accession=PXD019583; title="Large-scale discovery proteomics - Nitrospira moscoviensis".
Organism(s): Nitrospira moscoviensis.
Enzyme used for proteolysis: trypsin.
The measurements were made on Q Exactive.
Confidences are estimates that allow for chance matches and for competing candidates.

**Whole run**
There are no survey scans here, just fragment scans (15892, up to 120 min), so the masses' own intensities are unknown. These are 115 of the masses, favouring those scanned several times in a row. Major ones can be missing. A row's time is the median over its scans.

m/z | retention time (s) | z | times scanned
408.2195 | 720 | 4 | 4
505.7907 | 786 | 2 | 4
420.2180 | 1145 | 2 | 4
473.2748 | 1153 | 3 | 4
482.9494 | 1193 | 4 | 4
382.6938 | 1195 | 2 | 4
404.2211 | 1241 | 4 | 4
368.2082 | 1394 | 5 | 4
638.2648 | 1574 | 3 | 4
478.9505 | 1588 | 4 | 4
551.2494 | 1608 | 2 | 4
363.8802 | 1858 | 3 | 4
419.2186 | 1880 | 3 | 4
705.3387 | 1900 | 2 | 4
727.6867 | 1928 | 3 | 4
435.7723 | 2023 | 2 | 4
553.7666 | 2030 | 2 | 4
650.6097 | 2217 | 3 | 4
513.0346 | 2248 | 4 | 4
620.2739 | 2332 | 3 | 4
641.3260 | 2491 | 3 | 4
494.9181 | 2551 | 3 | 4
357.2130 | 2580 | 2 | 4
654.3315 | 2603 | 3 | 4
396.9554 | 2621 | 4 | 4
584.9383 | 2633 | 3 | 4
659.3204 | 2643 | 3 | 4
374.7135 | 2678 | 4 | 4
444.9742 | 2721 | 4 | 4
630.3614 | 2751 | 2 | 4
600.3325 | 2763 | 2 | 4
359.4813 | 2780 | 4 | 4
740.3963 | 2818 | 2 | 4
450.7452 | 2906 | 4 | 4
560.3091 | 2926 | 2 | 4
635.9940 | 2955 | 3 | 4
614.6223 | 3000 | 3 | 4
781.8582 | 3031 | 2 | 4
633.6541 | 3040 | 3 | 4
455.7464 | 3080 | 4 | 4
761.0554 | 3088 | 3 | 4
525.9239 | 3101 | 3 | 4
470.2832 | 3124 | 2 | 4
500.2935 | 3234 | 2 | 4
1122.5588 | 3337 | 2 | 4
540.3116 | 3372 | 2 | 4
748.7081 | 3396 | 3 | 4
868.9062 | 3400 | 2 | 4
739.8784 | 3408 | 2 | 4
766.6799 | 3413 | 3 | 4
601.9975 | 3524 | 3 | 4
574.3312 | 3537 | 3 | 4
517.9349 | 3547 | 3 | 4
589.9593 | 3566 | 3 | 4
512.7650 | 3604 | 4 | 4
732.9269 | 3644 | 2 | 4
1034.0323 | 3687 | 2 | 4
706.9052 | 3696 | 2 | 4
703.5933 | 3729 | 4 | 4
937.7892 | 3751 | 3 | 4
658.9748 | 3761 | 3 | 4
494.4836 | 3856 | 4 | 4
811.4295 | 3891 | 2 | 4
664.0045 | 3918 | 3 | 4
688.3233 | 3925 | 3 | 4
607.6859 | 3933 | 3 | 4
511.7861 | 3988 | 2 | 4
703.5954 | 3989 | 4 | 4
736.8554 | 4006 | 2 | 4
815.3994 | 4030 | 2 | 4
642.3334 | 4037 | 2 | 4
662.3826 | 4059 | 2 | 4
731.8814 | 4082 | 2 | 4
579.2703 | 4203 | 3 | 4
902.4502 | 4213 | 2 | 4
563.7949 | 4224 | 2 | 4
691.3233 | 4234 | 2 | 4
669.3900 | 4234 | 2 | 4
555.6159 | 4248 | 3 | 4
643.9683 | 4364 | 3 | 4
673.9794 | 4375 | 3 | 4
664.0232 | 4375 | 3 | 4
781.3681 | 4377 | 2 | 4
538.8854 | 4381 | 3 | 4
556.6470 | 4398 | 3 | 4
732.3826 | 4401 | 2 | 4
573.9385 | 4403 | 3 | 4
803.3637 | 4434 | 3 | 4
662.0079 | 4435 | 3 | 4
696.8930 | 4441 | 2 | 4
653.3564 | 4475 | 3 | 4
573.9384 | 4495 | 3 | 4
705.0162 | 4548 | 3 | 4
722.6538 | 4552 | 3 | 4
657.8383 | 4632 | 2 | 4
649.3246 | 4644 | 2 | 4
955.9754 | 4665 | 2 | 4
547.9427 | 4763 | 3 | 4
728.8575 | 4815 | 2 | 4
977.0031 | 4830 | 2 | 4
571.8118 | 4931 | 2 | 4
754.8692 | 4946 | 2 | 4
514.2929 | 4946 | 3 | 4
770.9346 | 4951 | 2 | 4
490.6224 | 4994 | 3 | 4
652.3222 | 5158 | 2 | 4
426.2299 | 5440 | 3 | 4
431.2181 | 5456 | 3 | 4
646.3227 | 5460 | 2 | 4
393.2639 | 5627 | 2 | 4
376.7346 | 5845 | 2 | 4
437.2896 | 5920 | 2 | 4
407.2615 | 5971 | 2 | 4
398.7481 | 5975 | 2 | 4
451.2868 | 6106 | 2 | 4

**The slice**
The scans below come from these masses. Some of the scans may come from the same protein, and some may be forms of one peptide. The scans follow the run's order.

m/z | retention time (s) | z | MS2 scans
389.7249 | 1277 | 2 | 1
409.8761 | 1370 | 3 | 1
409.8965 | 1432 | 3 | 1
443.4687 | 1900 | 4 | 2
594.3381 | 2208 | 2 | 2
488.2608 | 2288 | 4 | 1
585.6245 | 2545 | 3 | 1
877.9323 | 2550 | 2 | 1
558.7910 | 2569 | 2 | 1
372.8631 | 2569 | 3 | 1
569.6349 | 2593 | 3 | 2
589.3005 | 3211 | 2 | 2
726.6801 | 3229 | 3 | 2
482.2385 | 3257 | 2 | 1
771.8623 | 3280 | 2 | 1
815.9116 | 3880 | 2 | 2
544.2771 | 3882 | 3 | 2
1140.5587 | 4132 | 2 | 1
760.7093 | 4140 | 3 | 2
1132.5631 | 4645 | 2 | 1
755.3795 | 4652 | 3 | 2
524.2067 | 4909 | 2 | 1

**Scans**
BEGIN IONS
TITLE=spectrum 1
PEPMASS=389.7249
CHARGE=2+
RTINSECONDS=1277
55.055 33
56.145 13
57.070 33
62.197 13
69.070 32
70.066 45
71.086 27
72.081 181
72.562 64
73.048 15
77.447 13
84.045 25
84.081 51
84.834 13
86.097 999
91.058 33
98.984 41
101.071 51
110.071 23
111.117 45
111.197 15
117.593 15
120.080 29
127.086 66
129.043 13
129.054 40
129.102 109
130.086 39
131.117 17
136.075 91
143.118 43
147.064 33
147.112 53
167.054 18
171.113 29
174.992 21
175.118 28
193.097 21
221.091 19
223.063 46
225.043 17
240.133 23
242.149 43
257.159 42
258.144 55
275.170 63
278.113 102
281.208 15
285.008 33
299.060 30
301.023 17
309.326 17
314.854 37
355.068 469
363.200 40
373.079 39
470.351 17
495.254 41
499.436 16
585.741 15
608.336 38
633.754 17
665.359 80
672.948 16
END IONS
Sequence: LGGYLQK (prob. 90%)
From: Type II secretion system core protein G (gspG, A0A0K2GCE2)
Fragment ions: immonium Q-17 at 84.045 | immonium K-17 at 84.081 | immonium L/I at 86.097 | immonium Q at 101.071 | y1-18 at 129.102 | y1-17 at 130.086 | immonium Y at 136.075 | a2 at 143.118 | y1 at 147.112 | b2 at 171.113 | y2-18 at 257.159 | y2-17 at 258.144 | y2 at 275.170 | int GGY at 278.113 | y5 at 608.336 | y6 at 665.359

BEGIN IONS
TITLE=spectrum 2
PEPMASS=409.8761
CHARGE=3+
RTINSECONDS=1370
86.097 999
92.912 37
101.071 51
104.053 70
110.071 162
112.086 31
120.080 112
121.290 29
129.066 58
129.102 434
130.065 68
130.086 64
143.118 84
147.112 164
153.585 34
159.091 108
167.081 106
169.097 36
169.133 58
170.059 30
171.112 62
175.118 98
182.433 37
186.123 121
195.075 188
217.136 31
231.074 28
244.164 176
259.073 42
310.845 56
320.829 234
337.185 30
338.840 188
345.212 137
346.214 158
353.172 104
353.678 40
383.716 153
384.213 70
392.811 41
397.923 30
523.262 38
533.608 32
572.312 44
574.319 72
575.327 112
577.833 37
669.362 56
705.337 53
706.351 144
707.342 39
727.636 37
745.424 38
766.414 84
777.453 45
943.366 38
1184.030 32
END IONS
Sequence: EM(ox)GKPPAAWPK (prob. 99%)
From: Elongation factor Ts (tsf, A0A0K2GC36)
Fragment ions: immonium M at 104.053 | y1-18 at 129.102 | y1-17 at 130.086 | y1 at 147.112 | immonium W at 159.091 | y2 at 244.164 | b2-18 at 259.073 | y7^2 at 383.716 | y5 at 572.312 | y6 at 669.362 | y7 at 766.414

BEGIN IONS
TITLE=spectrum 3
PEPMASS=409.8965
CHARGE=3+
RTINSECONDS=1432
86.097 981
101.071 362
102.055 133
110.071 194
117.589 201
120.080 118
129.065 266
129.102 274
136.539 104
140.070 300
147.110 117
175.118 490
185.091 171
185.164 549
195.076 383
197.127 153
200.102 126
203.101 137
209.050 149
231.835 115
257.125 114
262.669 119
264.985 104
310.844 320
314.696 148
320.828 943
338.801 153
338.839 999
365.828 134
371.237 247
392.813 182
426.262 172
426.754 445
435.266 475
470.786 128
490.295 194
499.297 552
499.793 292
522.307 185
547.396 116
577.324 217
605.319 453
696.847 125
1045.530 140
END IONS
Sequence: ETGAQLSPLRR (prob. 99%)
From: Putative oxidoreductase (NITMOv2_0018, A0A0K2G7A5)
Fragment ions: immonium L/I at 86.097 | immonium Q at 101.071 | a1 at 102.055 | y1 at 175.118 | a2 at 203.101 | int GAQ at 257.125 | y4-17^2 at 262.669 | y5^2 at 314.696 | y6^2 at 371.237 | y7-18^2 at 426.262 | y7-17^2 at 426.754 | y7^2 at 435.266 | y8^2 at 470.786 | y9-18^2 at 490.295 | y9^2 at 499.297

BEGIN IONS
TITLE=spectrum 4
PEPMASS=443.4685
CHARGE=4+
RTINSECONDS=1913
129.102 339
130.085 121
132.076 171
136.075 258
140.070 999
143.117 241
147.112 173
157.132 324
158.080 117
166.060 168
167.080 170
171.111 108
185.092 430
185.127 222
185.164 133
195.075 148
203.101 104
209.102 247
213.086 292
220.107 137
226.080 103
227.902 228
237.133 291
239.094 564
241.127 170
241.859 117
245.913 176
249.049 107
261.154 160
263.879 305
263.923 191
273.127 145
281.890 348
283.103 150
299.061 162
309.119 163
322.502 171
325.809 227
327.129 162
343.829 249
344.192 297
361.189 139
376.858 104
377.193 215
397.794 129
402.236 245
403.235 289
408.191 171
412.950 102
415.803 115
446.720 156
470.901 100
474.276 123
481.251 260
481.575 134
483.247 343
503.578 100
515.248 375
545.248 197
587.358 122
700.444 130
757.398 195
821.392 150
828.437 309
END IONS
Sequence: ETNQGLVHAYIHM(ox)GGK (prob. 99%)
From: Elongation factor Ts (tsf, A0A0K2GC36)
Fragment ions: y1-18 at 129.102 | y1-17 at 130.085 | immonium Y at 136.075 | y1 at 147.112 | a2 at 203.101 | b2-18 at 213.086 | y5-64^2 at 241.127 | y3 at 261.154 | y5^2 at 273.127 | b3-18 at 327.129 | y4-64 at 344.192 | y10^3 at 376.858 | y4 at 408.191 | y8^2 at 446.720 | y5-64 at 481.251 | y9-64^2 at 483.247 | y9^2 at 515.248 | y5 at 545.248 | y7-64 at 757.398 | y7 at 821.392 | y8-64 at 828.437

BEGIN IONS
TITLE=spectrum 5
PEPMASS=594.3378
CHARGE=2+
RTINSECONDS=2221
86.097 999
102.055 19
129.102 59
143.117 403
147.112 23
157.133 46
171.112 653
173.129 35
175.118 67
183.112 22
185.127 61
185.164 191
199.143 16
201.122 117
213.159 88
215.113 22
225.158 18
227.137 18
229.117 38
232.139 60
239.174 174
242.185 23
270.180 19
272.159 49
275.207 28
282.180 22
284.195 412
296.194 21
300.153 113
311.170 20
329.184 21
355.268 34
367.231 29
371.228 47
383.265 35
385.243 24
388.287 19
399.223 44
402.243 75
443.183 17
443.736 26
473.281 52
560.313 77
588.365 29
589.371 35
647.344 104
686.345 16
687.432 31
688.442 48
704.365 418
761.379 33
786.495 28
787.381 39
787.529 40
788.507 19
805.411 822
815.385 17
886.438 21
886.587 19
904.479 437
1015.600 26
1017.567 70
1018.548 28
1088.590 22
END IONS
Sequence: VAIVTGSSAGIGR (prob. 99%)
From: Putative oxidoreductase (NITMOv2_0018, A0A0K2G7A5)
Fragment ions: immonium L/I at 86.097 | a2 at 143.117 | int AI-28 at 157.133 | b2 at 171.112 | int VT-28 at 173.129 | y1 at 175.118 | int VT-18 at 183.112 | int AI at 185.127 | int IV-28 at 185.164 | int VT at 201.122 | int IV at 213.159 | y2-17 at 215.113 | y2 at 232.139 | b3 at 284.195 | a4 at 355.268 | int IVTG at 371.228 | b4 at 383.265 | int AIVT at 385.243 | y4 at 402.243 | y10-18^2 at 443.736 | y5 at 473.281 | y6 at 560.313 | y7 at 647.344 | y8 at 704.365 | y9 at 805.411 | y10 at 904.479 | y11 at 1017.567
Likely also present: AVEVVVAELKK (2+), giving y1 at 147.112 | y2 at 275.207 | b3 at 300.153 | y3 at 388.287 | b4 at 399.223 | y5 at 588.365 | y6 at 687.432

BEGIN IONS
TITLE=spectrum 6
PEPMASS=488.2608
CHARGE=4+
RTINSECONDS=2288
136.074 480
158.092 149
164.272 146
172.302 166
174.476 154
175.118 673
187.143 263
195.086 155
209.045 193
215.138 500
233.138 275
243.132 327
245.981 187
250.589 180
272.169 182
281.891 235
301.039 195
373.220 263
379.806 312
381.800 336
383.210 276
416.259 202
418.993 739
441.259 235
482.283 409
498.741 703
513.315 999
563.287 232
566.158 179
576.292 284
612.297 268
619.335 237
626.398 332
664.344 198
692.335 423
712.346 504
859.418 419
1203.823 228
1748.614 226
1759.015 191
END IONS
Sequence: SRGVYETPGGTILHVAHR (prob. 90%)
From: Argininosuccinate synthase (argG, A0A0K2G8A9)
Fragment ions: immonium Y at 136.074 | y1-17 at 158.092 | y1 at 175.118 | y3 at 383.210 | y4 at 482.283 | b5 at 563.287 | y5 at 619.335 | b6 at 692.335

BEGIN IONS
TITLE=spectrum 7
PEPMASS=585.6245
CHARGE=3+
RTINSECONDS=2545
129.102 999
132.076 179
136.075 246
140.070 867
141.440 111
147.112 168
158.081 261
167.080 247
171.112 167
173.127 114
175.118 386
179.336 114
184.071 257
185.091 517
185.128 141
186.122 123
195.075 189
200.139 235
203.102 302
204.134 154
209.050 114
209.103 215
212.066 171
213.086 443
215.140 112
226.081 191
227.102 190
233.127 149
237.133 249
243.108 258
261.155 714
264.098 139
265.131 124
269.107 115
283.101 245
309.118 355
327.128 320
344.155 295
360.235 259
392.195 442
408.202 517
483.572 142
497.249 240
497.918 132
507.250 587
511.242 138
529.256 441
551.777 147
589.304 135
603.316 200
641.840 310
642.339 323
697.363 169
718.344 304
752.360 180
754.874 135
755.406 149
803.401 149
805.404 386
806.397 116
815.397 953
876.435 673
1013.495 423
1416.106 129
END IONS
Against scan 4, this peptide measures about 15.99 Da lighter. The peaks in common include that scan's y1 and y3. Moved by the same mass, divided by the ion's charge: that scan's y4 to 392.195, y5 to 529.256, y5^2 to 265.131, y7 to 805.404, y9^2 to 507.250.
Sequence: ETNQGLVHAYIHMGGK (prob. 99%)
From: Elongation factor Ts (tsf, A0A0K2GC36)
Fragment ions: y1-18 at 129.102 | immonium Y at 136.075 | y1 at 147.112 | y2-18 at 186.122 | a2 at 203.102 | y2 at 204.134 | b2-18 at 213.086 | y3 at 261.155 | y5^2 at 265.131 | b3-18 at 327.128 | int TNQ at 344.155 | y4 at 392.195 | y9^2 at 507.250 | y5 at 529.256 | y12^2 at 641.840 | y6 at 642.339 | y13-17^2 at 697.363 | y7 at 805.404 | y8 at 876.435 | y9 at 1013.495

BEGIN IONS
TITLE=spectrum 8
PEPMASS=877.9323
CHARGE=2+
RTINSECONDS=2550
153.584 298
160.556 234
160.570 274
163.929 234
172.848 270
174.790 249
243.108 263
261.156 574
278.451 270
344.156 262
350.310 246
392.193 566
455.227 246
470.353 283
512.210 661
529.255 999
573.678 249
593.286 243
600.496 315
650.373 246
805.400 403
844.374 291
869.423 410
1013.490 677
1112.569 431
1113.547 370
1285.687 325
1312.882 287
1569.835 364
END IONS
Same neutral mass as scan 7, in a different charge state and at about the same time. The peaks in common include scan 7's y3, y4, y5, y7 and y9.
Sequence: ETNQGLVHAYIHMGGK (prob. 90%)
From: Elongation factor Ts (tsf, A0A0K2GC36)
Fragment ions: int NQ at 243.108 | y3 at 261.156 | int TNQ at 344.156 | y4 at 392.193 | b5-18 at 512.210 | y5 at 529.255 | y7 at 805.400 | parent-17^2 at 869.423 | y9 at 1013.490 | y10 at 1112.569 | b10 at 1113.547

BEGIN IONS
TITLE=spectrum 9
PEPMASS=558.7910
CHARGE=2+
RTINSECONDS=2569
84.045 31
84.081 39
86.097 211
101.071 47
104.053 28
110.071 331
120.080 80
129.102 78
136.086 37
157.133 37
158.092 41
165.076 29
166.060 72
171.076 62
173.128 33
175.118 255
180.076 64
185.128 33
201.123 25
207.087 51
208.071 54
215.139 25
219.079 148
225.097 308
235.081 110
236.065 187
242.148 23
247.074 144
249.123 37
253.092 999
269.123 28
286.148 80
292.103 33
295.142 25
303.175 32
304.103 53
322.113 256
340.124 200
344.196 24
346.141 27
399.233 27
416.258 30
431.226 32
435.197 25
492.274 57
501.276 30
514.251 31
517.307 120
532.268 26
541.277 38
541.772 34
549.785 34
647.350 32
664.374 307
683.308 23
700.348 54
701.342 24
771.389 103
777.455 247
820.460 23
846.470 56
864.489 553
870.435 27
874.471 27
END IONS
Sequence: DHSIFTLQR (prob. 99%)
From: Putative Imidazolonepropionase (NITMOv2_1037, A0A0K2G946)
Fragment ions: immonium Q-17 at 84.045 | immonium L/I at 86.097 | immonium Q at 101.071 | immonium H at 110.071 | immonium F at 120.080 | y1-17 at 158.092 | int SI-28 at 173.128 | y1 at 175.118 | int SI at 201.123 | int TL at 215.139 | a2 at 225.097 | b2-18 at 235.081 | int LQ at 242.148 | int FT at 249.123 | b2 at 253.092 | y2-17 at 286.148 | y2 at 303.175 | b3-18 at 322.113 | b3 at 340.124 | y3-17 at 399.233 | y3 at 416.258 | b4-18 at 435.197 | y8-18^2 at 492.274 | y8^2 at 501.276 | y4 at 517.307 | parent-18^2 at 549.785 | y5-17 at 647.350 | y5 at 664.374 | b6-18 at 683.308 | y6 at 777.455 | y7-18 at 846.470 | y7 at 864.489
Likely also present: DMVASVMAHR (2+), giving b2 at 247.074 | b3 at 346.141 | y4 at 514.251 | y6 at 700.348 | y7 at 771.389

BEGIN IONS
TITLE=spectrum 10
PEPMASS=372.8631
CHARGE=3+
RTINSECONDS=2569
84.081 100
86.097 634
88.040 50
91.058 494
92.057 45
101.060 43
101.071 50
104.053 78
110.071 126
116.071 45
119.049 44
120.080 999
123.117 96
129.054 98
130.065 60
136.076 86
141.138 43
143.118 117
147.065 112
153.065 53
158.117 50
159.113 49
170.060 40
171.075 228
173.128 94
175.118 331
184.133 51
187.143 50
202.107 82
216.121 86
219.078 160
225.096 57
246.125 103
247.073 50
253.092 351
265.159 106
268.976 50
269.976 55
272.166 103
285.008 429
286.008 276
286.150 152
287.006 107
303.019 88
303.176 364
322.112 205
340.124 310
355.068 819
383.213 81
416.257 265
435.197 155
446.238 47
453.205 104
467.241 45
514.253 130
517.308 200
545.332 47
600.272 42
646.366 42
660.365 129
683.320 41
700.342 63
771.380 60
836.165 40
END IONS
Same neutral mass as scan 9, in a different charge state and at about the same time. The peaks in common include that scan's b2, b3, y1, y2, y3 and y4.
Sequence: DHSIFTLQR (prob. 99%)
From: Putative Imidazolonepropionase (NITMOv2_1037, A0A0K2G946)
Fragment ions: immonium L/I at 86.097 | a1 at 88.040 | immonium Q at 101.071 | immonium H at 110.071 | immonium F at 120.080 | y1 at 175.118 | a2 at 225.096 | b2 at 253.092 | y2-17 at 286.150 | y2 at 303.176 | b3-18 at 322.112 | b3 at 340.124 | y3 at 416.257 | b4-18 at 435.197 | b4 at 453.205 | y4 at 517.308 | b5 at 600.272 | y5-18 at 646.366 | b6-18 at 683.320

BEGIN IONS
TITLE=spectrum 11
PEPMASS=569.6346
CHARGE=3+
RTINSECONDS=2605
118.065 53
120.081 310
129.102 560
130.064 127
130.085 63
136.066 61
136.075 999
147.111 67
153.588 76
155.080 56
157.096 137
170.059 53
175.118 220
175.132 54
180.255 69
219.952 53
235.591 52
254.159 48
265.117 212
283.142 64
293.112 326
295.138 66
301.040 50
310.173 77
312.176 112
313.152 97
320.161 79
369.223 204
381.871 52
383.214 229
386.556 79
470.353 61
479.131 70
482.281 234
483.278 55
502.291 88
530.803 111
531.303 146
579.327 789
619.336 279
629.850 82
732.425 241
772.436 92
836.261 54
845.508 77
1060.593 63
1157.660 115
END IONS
Against scan 6, the neutral mass is about 243.13 Da lighter. Shared peaks include that scan's y1, y3, y4 and y5. Shifted by that mass: scan 6's b5 to 320.161 (b3 here).
Sequence: GVYETPGGTILHVAHR (prob. 99%)
From: Argininosuccinate synthase (argG, A0A0K2G8A9)
Fragment ions: a2 at 129.102 | immonium Y at 136.075 | int PG at 155.080 | b2 at 157.096 | y1 at 175.118 | int YE-28 at 265.117 | int YE at 293.112 | y5^2 at 310.173 | y2 at 312.176 | int TPGG at 313.152 | b3 at 320.161 | y3 at 383.214 | y4 at 482.281 | y9^2 at 502.291 | y10^2 at 530.803 | y10^2 M+1 at 531.303 | y11^2 at 579.327 | y5 at 619.336 | y12^2 at 629.850 | y6 at 732.425 | y7 at 845.508 | y10 at 1060.593 | y11 at 1157.660

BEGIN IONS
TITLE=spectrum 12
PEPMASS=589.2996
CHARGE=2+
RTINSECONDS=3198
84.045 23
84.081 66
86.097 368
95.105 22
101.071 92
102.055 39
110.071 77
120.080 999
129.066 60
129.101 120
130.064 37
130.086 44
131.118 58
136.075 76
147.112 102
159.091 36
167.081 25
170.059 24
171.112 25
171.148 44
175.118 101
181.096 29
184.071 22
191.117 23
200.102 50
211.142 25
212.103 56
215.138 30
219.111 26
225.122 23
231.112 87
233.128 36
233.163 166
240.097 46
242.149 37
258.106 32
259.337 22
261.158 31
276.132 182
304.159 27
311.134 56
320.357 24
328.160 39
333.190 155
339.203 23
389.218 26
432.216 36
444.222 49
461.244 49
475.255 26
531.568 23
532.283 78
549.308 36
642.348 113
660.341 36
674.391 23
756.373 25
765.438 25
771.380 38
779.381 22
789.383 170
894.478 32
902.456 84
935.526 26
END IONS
Sequence: GAFLEQAQWK (prob. 99%)
From: Haem-binding uptake Tiki superfamily ChaN domain-containing protein (NITMOv2_0262, A0A0K2G6V1)
Fragment ions: immonium E-18 at 84.045 | immonium K-17 at 84.081 | immonium L/I at 86.097 | a2 at 101.071 | immonium E at 102.055 | immonium F at 120.080 | b2 at 129.066 | y1-18 at 129.101 | y1-17 at 130.086 | y1 at 147.112 | immonium W at 159.091 | int AF-28 at 191.117 | int QA at 200.102 | int AF at 219.111 | int FL-28 at 233.163 | int EQ-18 at 240.097 | int EQ at 258.106 | int FL at 261.158 | b3 at 276.132 | int QAQ at 328.160 | y2 at 333.190 | b4 at 389.218 | y3-17 at 444.222 | y3 at 461.244 | y4 at 532.283 | y5 at 660.341 | y6-18 at 771.380 | y6 at 789.383 | y7 at 902.456

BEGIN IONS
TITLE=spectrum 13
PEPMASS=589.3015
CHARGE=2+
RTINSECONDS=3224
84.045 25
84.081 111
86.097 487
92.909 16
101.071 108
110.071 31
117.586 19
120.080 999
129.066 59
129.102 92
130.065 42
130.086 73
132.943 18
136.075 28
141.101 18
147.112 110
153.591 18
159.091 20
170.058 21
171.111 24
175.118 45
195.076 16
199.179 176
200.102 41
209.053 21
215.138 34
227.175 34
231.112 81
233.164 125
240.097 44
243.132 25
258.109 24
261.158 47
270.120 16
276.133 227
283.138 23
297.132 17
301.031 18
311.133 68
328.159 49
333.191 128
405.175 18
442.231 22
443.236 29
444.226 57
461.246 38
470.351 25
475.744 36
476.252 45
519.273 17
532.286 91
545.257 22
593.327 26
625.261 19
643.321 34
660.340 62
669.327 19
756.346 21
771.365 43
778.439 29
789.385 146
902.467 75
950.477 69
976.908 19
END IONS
The same precursor as scan 12 and at about the same time. Shared peaks include that scan's b3, y1, y2, y3, y4, y5, y6 and y7.
Sequence: GAFLEQAQWK (prob. 99%)
From: Haem-binding uptake Tiki superfamily ChaN domain-containing protein (NITMOv2_0262, A0A0K2G6V1)
Fragment ions: immonium E-18 at 84.045 | immonium K-17 at 84.081 | immonium L/I at 86.097 | a2 at 101.071 | immonium F at 120.080 | b2 at 129.066 | y1-18 at 129.102 | y1-17 at 130.086 | y1 at 147.112 | immonium W at 159.091 | int QA at 200.102 | int LE-28 at 215.138 | int FL-28 at 233.164 | int EQ-18 at 240.097 | int LE at 243.132 | int EQ at 258.109 | int FL at 261.158 | b3 at 276.133 | int QAQ at 328.159 | y2 at 333.191 | y3-18 at 443.236 | y3-17 at 444.226 | y3 at 461.246 | y4 at 532.286 | y5-17 at 643.321 | y5 at 660.340 | y6 at 789.385 | y7 at 902.467

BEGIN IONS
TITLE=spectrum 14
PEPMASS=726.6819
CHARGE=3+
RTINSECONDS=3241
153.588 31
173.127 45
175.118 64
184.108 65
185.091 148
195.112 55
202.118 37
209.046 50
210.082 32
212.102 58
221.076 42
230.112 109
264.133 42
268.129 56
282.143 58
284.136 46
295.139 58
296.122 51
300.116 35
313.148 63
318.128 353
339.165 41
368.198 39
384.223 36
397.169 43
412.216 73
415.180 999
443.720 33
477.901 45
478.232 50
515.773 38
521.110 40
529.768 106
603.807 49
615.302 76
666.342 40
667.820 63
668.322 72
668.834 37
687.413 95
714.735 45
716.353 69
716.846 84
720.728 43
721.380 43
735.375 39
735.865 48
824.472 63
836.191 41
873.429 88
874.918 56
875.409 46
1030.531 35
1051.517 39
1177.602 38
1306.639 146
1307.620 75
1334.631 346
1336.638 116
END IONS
Sequence: QTTVPWQQRPAGHFEPPSD (prob. 90%)
From: HTH cro/C1-type domain-containing protein (NITMOv2_3167, A0A0K2GF37)
Fragment ions: int PS at 185.091 | int PP at 195.112 | a2 at 202.118 | b2-18 at 212.102 | y2 at 221.076 | b2 at 230.112 | int PPS-18 at 264.133 | int PPS at 282.143 | int PW at 284.136 | y3-18 at 300.116 | b3-18 at 313.148 | y3 at 318.128 | y4-18 at 397.169 | b4-18 at 412.216 | y4 at 415.180 | b13-18^2 at 735.375 | b13-17^2 at 735.865 | b15-18^2 at 873.429

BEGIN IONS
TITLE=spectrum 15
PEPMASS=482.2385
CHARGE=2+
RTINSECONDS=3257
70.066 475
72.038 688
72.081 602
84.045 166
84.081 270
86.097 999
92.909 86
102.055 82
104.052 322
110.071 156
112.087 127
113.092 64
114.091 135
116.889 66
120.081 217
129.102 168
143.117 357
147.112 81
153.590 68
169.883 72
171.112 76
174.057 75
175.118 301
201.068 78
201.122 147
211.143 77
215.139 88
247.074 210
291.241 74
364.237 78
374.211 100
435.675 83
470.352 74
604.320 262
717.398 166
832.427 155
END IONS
Sequence: MDIGQMIR (prob. 80%); else none of these (prob. 20%)
From: Glucose-1-phosphate adenylyltransferase (glgC3, A0A0K2GHD2), if the peptide is right
Fragment ions: immonium Q-17 at 84.045 | immonium L/I at 86.097 | immonium M at 104.052 | immonium R-17 at 112.087 | y1 at 175.118 | b2 at 247.074 | y5 at 604.320 | y6 at 717.398 | y7 at 832.427

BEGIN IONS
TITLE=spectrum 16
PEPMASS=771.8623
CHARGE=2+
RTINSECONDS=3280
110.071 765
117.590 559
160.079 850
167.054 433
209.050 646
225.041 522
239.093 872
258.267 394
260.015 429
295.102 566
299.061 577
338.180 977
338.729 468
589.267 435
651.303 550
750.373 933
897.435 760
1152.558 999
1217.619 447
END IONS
Sequence: MTTGPSAFVSPEYR (prob. 90%)
From: histidine kinase (NITMOv2_2688, A0A0K2GDR7)
Fragment ions: y2 at 338.180 | y5 at 651.303 | y6 at 750.373 | y7 at 897.435 | y10 at 1152.558

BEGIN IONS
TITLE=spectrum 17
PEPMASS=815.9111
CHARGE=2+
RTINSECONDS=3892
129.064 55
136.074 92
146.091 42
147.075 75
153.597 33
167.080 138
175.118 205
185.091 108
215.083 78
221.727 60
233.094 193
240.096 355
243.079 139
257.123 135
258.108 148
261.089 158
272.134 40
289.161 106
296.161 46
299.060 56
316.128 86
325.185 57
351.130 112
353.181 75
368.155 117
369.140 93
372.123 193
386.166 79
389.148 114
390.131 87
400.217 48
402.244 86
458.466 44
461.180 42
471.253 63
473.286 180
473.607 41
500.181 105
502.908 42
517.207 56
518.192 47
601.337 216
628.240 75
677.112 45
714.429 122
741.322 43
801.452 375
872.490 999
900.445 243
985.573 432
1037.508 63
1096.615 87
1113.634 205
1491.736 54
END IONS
Sequence: EMEQQIASLQALNR (prob. 99%)
From: Uncharacterized protein (NITMOv2_2039, A0A0K2GBX7)
Fragment ions: y1 at 175.118 | a2 at 233.094 | int EQ-18 at 240.096 | b2-18 at 243.079 | int QQ at 257.123 | int EQ at 258.108 | b2 at 261.089 | y2-17 at 272.134 | y2 at 289.161 | int EQQ-18 at 368.155 | b3-18 at 372.123 | int EQQ at 386.166 | int MEQ at 389.148 | b3 at 390.131 | int QIAS at 400.217 | y3 at 402.244 | y4 at 473.286 | b4-18 at 500.181 | int MEQQ at 517.207 | b4 at 518.192 | y5 at 601.337 | b5-18 at 628.240 | y6 at 714.429 | b6-18 at 741.322 | y7 at 801.452 | y8 at 872.490 | y9 at 985.573 | y10-17 at 1096.615 | y10 at 1113.634

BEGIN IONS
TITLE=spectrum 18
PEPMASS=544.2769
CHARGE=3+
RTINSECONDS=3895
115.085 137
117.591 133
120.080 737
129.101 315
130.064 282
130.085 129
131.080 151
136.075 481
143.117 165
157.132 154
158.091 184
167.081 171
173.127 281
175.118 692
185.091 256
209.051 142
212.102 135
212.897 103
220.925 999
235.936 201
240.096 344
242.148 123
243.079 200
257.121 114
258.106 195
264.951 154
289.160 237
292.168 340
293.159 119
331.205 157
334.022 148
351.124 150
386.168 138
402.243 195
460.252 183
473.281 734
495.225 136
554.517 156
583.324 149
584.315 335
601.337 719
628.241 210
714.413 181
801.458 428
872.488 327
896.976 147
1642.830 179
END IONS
Same neutral mass as scan 17, at another charge and at about the same time. Shared peaks include that scan's y1, y2, y3, y4, y5, y6, y7 and y8.
Sequence: EMEQQIASLQALNR (prob. 99%)
From: Uncharacterized protein (NITMOv2_2039, A0A0K2GBX7)
Fragment ions: y1-17 at 158.091 | y1 at 175.118 | b2-18 at 243.079 | y2 at 289.160 | y3 at 402.243 | y4 at 473.281 | y5-17 at 584.315 | y5 at 601.337 | b5-18 at 628.241 | y6 at 714.413 | y7 at 801.458 | y8 at 872.488

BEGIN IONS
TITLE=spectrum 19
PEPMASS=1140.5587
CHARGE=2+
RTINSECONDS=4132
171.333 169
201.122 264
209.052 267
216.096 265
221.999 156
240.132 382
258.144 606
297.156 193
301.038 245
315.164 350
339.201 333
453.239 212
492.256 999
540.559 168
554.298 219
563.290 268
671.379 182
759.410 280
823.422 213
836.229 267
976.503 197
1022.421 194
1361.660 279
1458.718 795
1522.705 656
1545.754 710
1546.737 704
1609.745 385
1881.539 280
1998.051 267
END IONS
Sequence: GVTVNTVSPGLTDTDM(ox)LAPGYR (prob. 90%)
From: Putative oxidoreductase (NITMOv2_0018, A0A0K2G7A5)
Fragment ions: int VT at 201.122 | int NT at 216.096 | b3-18 at 240.132 | b3 at 258.144 | int TVN-18 at 297.156 | int TVN at 315.164 | b4-18 at 339.201 | b5-18 at 453.239 | y4 at 492.256 | b6-18 at 554.298 | y5 at 563.290 | b7 at 671.379 | y7-64 at 759.410 | y7 at 823.422 | y13-64 at 1361.660 | y14-64 at 1458.718 | y14 at 1522.705 | y15-64 at 1545.754 | y15 at 1609.745

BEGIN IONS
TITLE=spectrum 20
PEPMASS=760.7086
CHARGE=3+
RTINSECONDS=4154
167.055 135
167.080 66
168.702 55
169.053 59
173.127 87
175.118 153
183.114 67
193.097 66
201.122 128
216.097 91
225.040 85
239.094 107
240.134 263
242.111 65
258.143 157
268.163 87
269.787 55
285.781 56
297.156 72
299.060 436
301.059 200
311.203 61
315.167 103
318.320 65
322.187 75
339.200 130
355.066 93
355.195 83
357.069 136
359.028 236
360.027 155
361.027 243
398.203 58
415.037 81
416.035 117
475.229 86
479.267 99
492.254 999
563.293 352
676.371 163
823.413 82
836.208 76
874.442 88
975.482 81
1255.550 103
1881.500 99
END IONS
Same neutral mass as scan 19, in a different charge state and at about the same time. The peaks in common include that scan's b3, y4, y5 and y7.
Sequence: GVTVNTVSPGLTDTDM(ox)LAPGYR (prob. 90%)
From: Putative oxidoreductase (NITMOv2_0018, A0A0K2G7A5)
Fragment ions: y1 at 175.118 | b3-18 at 240.134 | int SPG at 242.111 | b3 at 258.143 | int PGL at 268.163 | int TVN-18 at 297.156 | int TVN at 315.167 | b4-18 at 339.200 | int SPGL at 355.195 | y4-17 at 475.229 | y4 at 492.254 | y5 at 563.293 | y6 at 676.371 | y7 at 823.413 | y8-64 at 874.442 | y9-64 at 975.482 | y11 at 1255.550

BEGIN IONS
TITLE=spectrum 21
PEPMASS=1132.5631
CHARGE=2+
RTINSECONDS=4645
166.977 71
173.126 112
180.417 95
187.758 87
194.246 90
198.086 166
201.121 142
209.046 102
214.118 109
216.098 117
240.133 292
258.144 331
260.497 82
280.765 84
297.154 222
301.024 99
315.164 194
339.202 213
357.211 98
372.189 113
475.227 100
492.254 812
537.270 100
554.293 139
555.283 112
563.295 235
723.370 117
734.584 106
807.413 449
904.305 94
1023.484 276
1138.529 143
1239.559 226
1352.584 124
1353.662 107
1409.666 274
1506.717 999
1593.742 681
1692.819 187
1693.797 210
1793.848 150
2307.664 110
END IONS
Relative to scan 19, this peptide measures about 15.99 Da lighter. Shared peaks include that scan's b3, y4 and y5. Shifted by that mass: that scan's y7 to 807.413, y14 to 1506.717, y15 to 1593.742.
Sequence: GVTVNTVSPGLTDTDMLAPGYR (prob. 99%)
From: Putative oxidoreductase (NITMOv2_0018, A0A0K2G7A5)
Fragment ions: int VT-28 at 173.126 | int NT-18 at 198.086 | int VT at 201.121 | int VN at 214.118 | int NT at 216.098 | b3-18 at 240.133 | b3 at 258.144 | int TVN-18 at 297.154 | int TVN at 315.164 | b4-18 at 339.202 | b4 at 357.211 | y4-17 at 475.227 | y4 at 492.254 | b6-18 at 554.293 | y5 at 563.295 | y7 at 807.413 | y9 at 1023.484 | y11 at 1239.559 | y13 at 1409.666 | y14 at 1506.717 | y15 at 1593.742 | y16 at 1692.819 | y17 at 1793.848

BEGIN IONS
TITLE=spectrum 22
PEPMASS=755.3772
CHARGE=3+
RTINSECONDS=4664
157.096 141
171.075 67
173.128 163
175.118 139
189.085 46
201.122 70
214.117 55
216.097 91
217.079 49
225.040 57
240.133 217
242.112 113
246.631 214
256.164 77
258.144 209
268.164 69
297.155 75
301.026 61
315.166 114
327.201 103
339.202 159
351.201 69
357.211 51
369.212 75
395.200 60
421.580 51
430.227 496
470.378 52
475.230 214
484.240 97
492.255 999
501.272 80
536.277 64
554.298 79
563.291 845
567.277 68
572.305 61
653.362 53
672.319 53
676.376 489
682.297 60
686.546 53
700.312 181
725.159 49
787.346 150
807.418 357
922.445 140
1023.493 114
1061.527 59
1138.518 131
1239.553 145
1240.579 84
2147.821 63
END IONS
Same neutral mass as scan 21, at another charge and at about the same time. The peaks in common include that scan's b3, b4, y4, y5, y7, y9 and y11.
Sequence: GVTVNTVSPGLTDTDMLAPGYR (prob. 99%)
From: Putative oxidoreductase (NITMOv2_0018, A0A0K2G7A5)
Fragment ions: b2 at 157.096 | int VT-28 at 173.128 | y1 at 175.118 | int TD-28 at 189.085 | int VT at 201.122 | int VN at 214.117 | int NT at 216.097 | int TD at 217.079 | b3-18 at 240.133 | int SPG at 242.112 | y4^2 at 246.631 | b3 at 258.144 | int PGL at 268.164 | int TVN-18 at 297.155 | int TVN at 315.166 | b4-18 at 339.202 | b4 at 357.211 | int PGLT at 369.212 | y3 at 395.200 | y4-17 at 475.230 | int PGLTD at 484.240 | y4 at 492.255 | b6-18 at 554.298 | y5 at 563.291 | b6 at 572.305 | b7-18 at 653.362 | y6 at 676.376 | y7 at 807.418 | y8 at 922.445 | y9 at 1023.493 | y10 at 1138.518 | y11 at 1239.553

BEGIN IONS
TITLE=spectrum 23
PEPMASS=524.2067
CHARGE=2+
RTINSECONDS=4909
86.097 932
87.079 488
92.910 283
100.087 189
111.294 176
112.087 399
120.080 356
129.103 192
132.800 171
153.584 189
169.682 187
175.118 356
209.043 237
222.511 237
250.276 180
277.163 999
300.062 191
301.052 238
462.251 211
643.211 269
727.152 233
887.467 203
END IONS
Sequence: no confident match

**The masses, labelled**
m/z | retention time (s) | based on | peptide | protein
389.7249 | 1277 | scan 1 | LGGYLQK | gspG
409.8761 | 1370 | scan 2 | EM(ox)GKPPAAWPK | tsf
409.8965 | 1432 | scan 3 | ETGAQLSPLRR | Putative oxidoreductase (A0A0K2G7A5)
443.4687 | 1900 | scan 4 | ETNQGLVHAYIHM(ox)GGK | tsf
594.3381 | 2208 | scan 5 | VAIVTGSSAGIGR | Putative oxidoreductase (A0A0K2G7A5)
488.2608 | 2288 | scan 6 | SRGVYETPGGTILHVAHR | argG
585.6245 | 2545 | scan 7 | ETNQGLVHAYIHMGGK | tsf
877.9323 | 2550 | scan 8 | ETNQGLVHAYIHMGGK | tsf
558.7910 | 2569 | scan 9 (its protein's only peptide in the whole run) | DHSIFTLQR | Putative Imidazolonepropionase (A0A0K2G946) (rests on one peptide)
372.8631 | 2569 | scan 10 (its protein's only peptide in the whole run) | DHSIFTLQR | Putative Imidazolonepropionase (A0A0K2G946) (rests on one peptide)
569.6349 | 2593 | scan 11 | GVYETPGGTILHVAHR | argG
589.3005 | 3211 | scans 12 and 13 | GAFLEQAQWK | Haem-binding uptake Tiki superfamily ChaN domain-containing protein (A0A0K2G6V1)
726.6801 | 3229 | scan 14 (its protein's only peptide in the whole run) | QTTVPWQQRPAGHFEPPSD | HTH cro/C1-type domain-containing protein (A0A0K2GF37) (rests on one peptide)
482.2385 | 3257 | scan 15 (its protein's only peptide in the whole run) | MDIGQMIR (uncertain) | glgC3, if the peptide is right (rests on one peptide)
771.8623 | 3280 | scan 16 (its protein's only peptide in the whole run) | MTTGPSAFVSPEYR | histidine kinase (A0A0K2GDR7) (rests on one peptide)
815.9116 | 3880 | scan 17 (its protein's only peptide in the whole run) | EMEQQIASLQALNR | Uncharacterized protein (A0A0K2GBX7) (rests on one peptide)
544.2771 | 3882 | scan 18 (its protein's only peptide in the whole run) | EMEQQIASLQALNR | Uncharacterized protein (A0A0K2GBX7) (rests on one peptide)
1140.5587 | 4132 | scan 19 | GVTVNTVSPGLTDTDM(ox)LAPGYR | Putative oxidoreductase (A0A0K2G7A5)
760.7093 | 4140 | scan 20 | GVTVNTVSPGLTDTDM(ox)LAPGYR | Putative oxidoreductase (A0A0K2G7A5)
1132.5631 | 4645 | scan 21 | GVTVNTVSPGLTDTDMLAPGYR | Putative oxidoreductase (A0A0K2G7A5)
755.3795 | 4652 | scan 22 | GVTVNTVSPGLTDTDMLAPGYR | Putative oxidoreductase (A0A0K2G7A5)
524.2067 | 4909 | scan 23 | unknown | -

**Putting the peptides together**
- Scans 2, 4, 7 and 8: 2 peptides of Elongation factor Ts (tsf, A0A0K2GC36). These scans cover residues 55-70 and 132-142 of its 198 residues.
- Scans 3, 5, 19, 20, 21 and 22: 3 peptides of Putative oxidoreductase (NITMOv2_0018, A0A0K2G7A5). These scans cover residues 8-20 and 176-208 of its 243 residues.
- Scans 6 and 11: 2 peptides of Argininosuccinate synthase (argG, A0A0K2G8A9). These scans cover residues 272-289 of its 404 residues.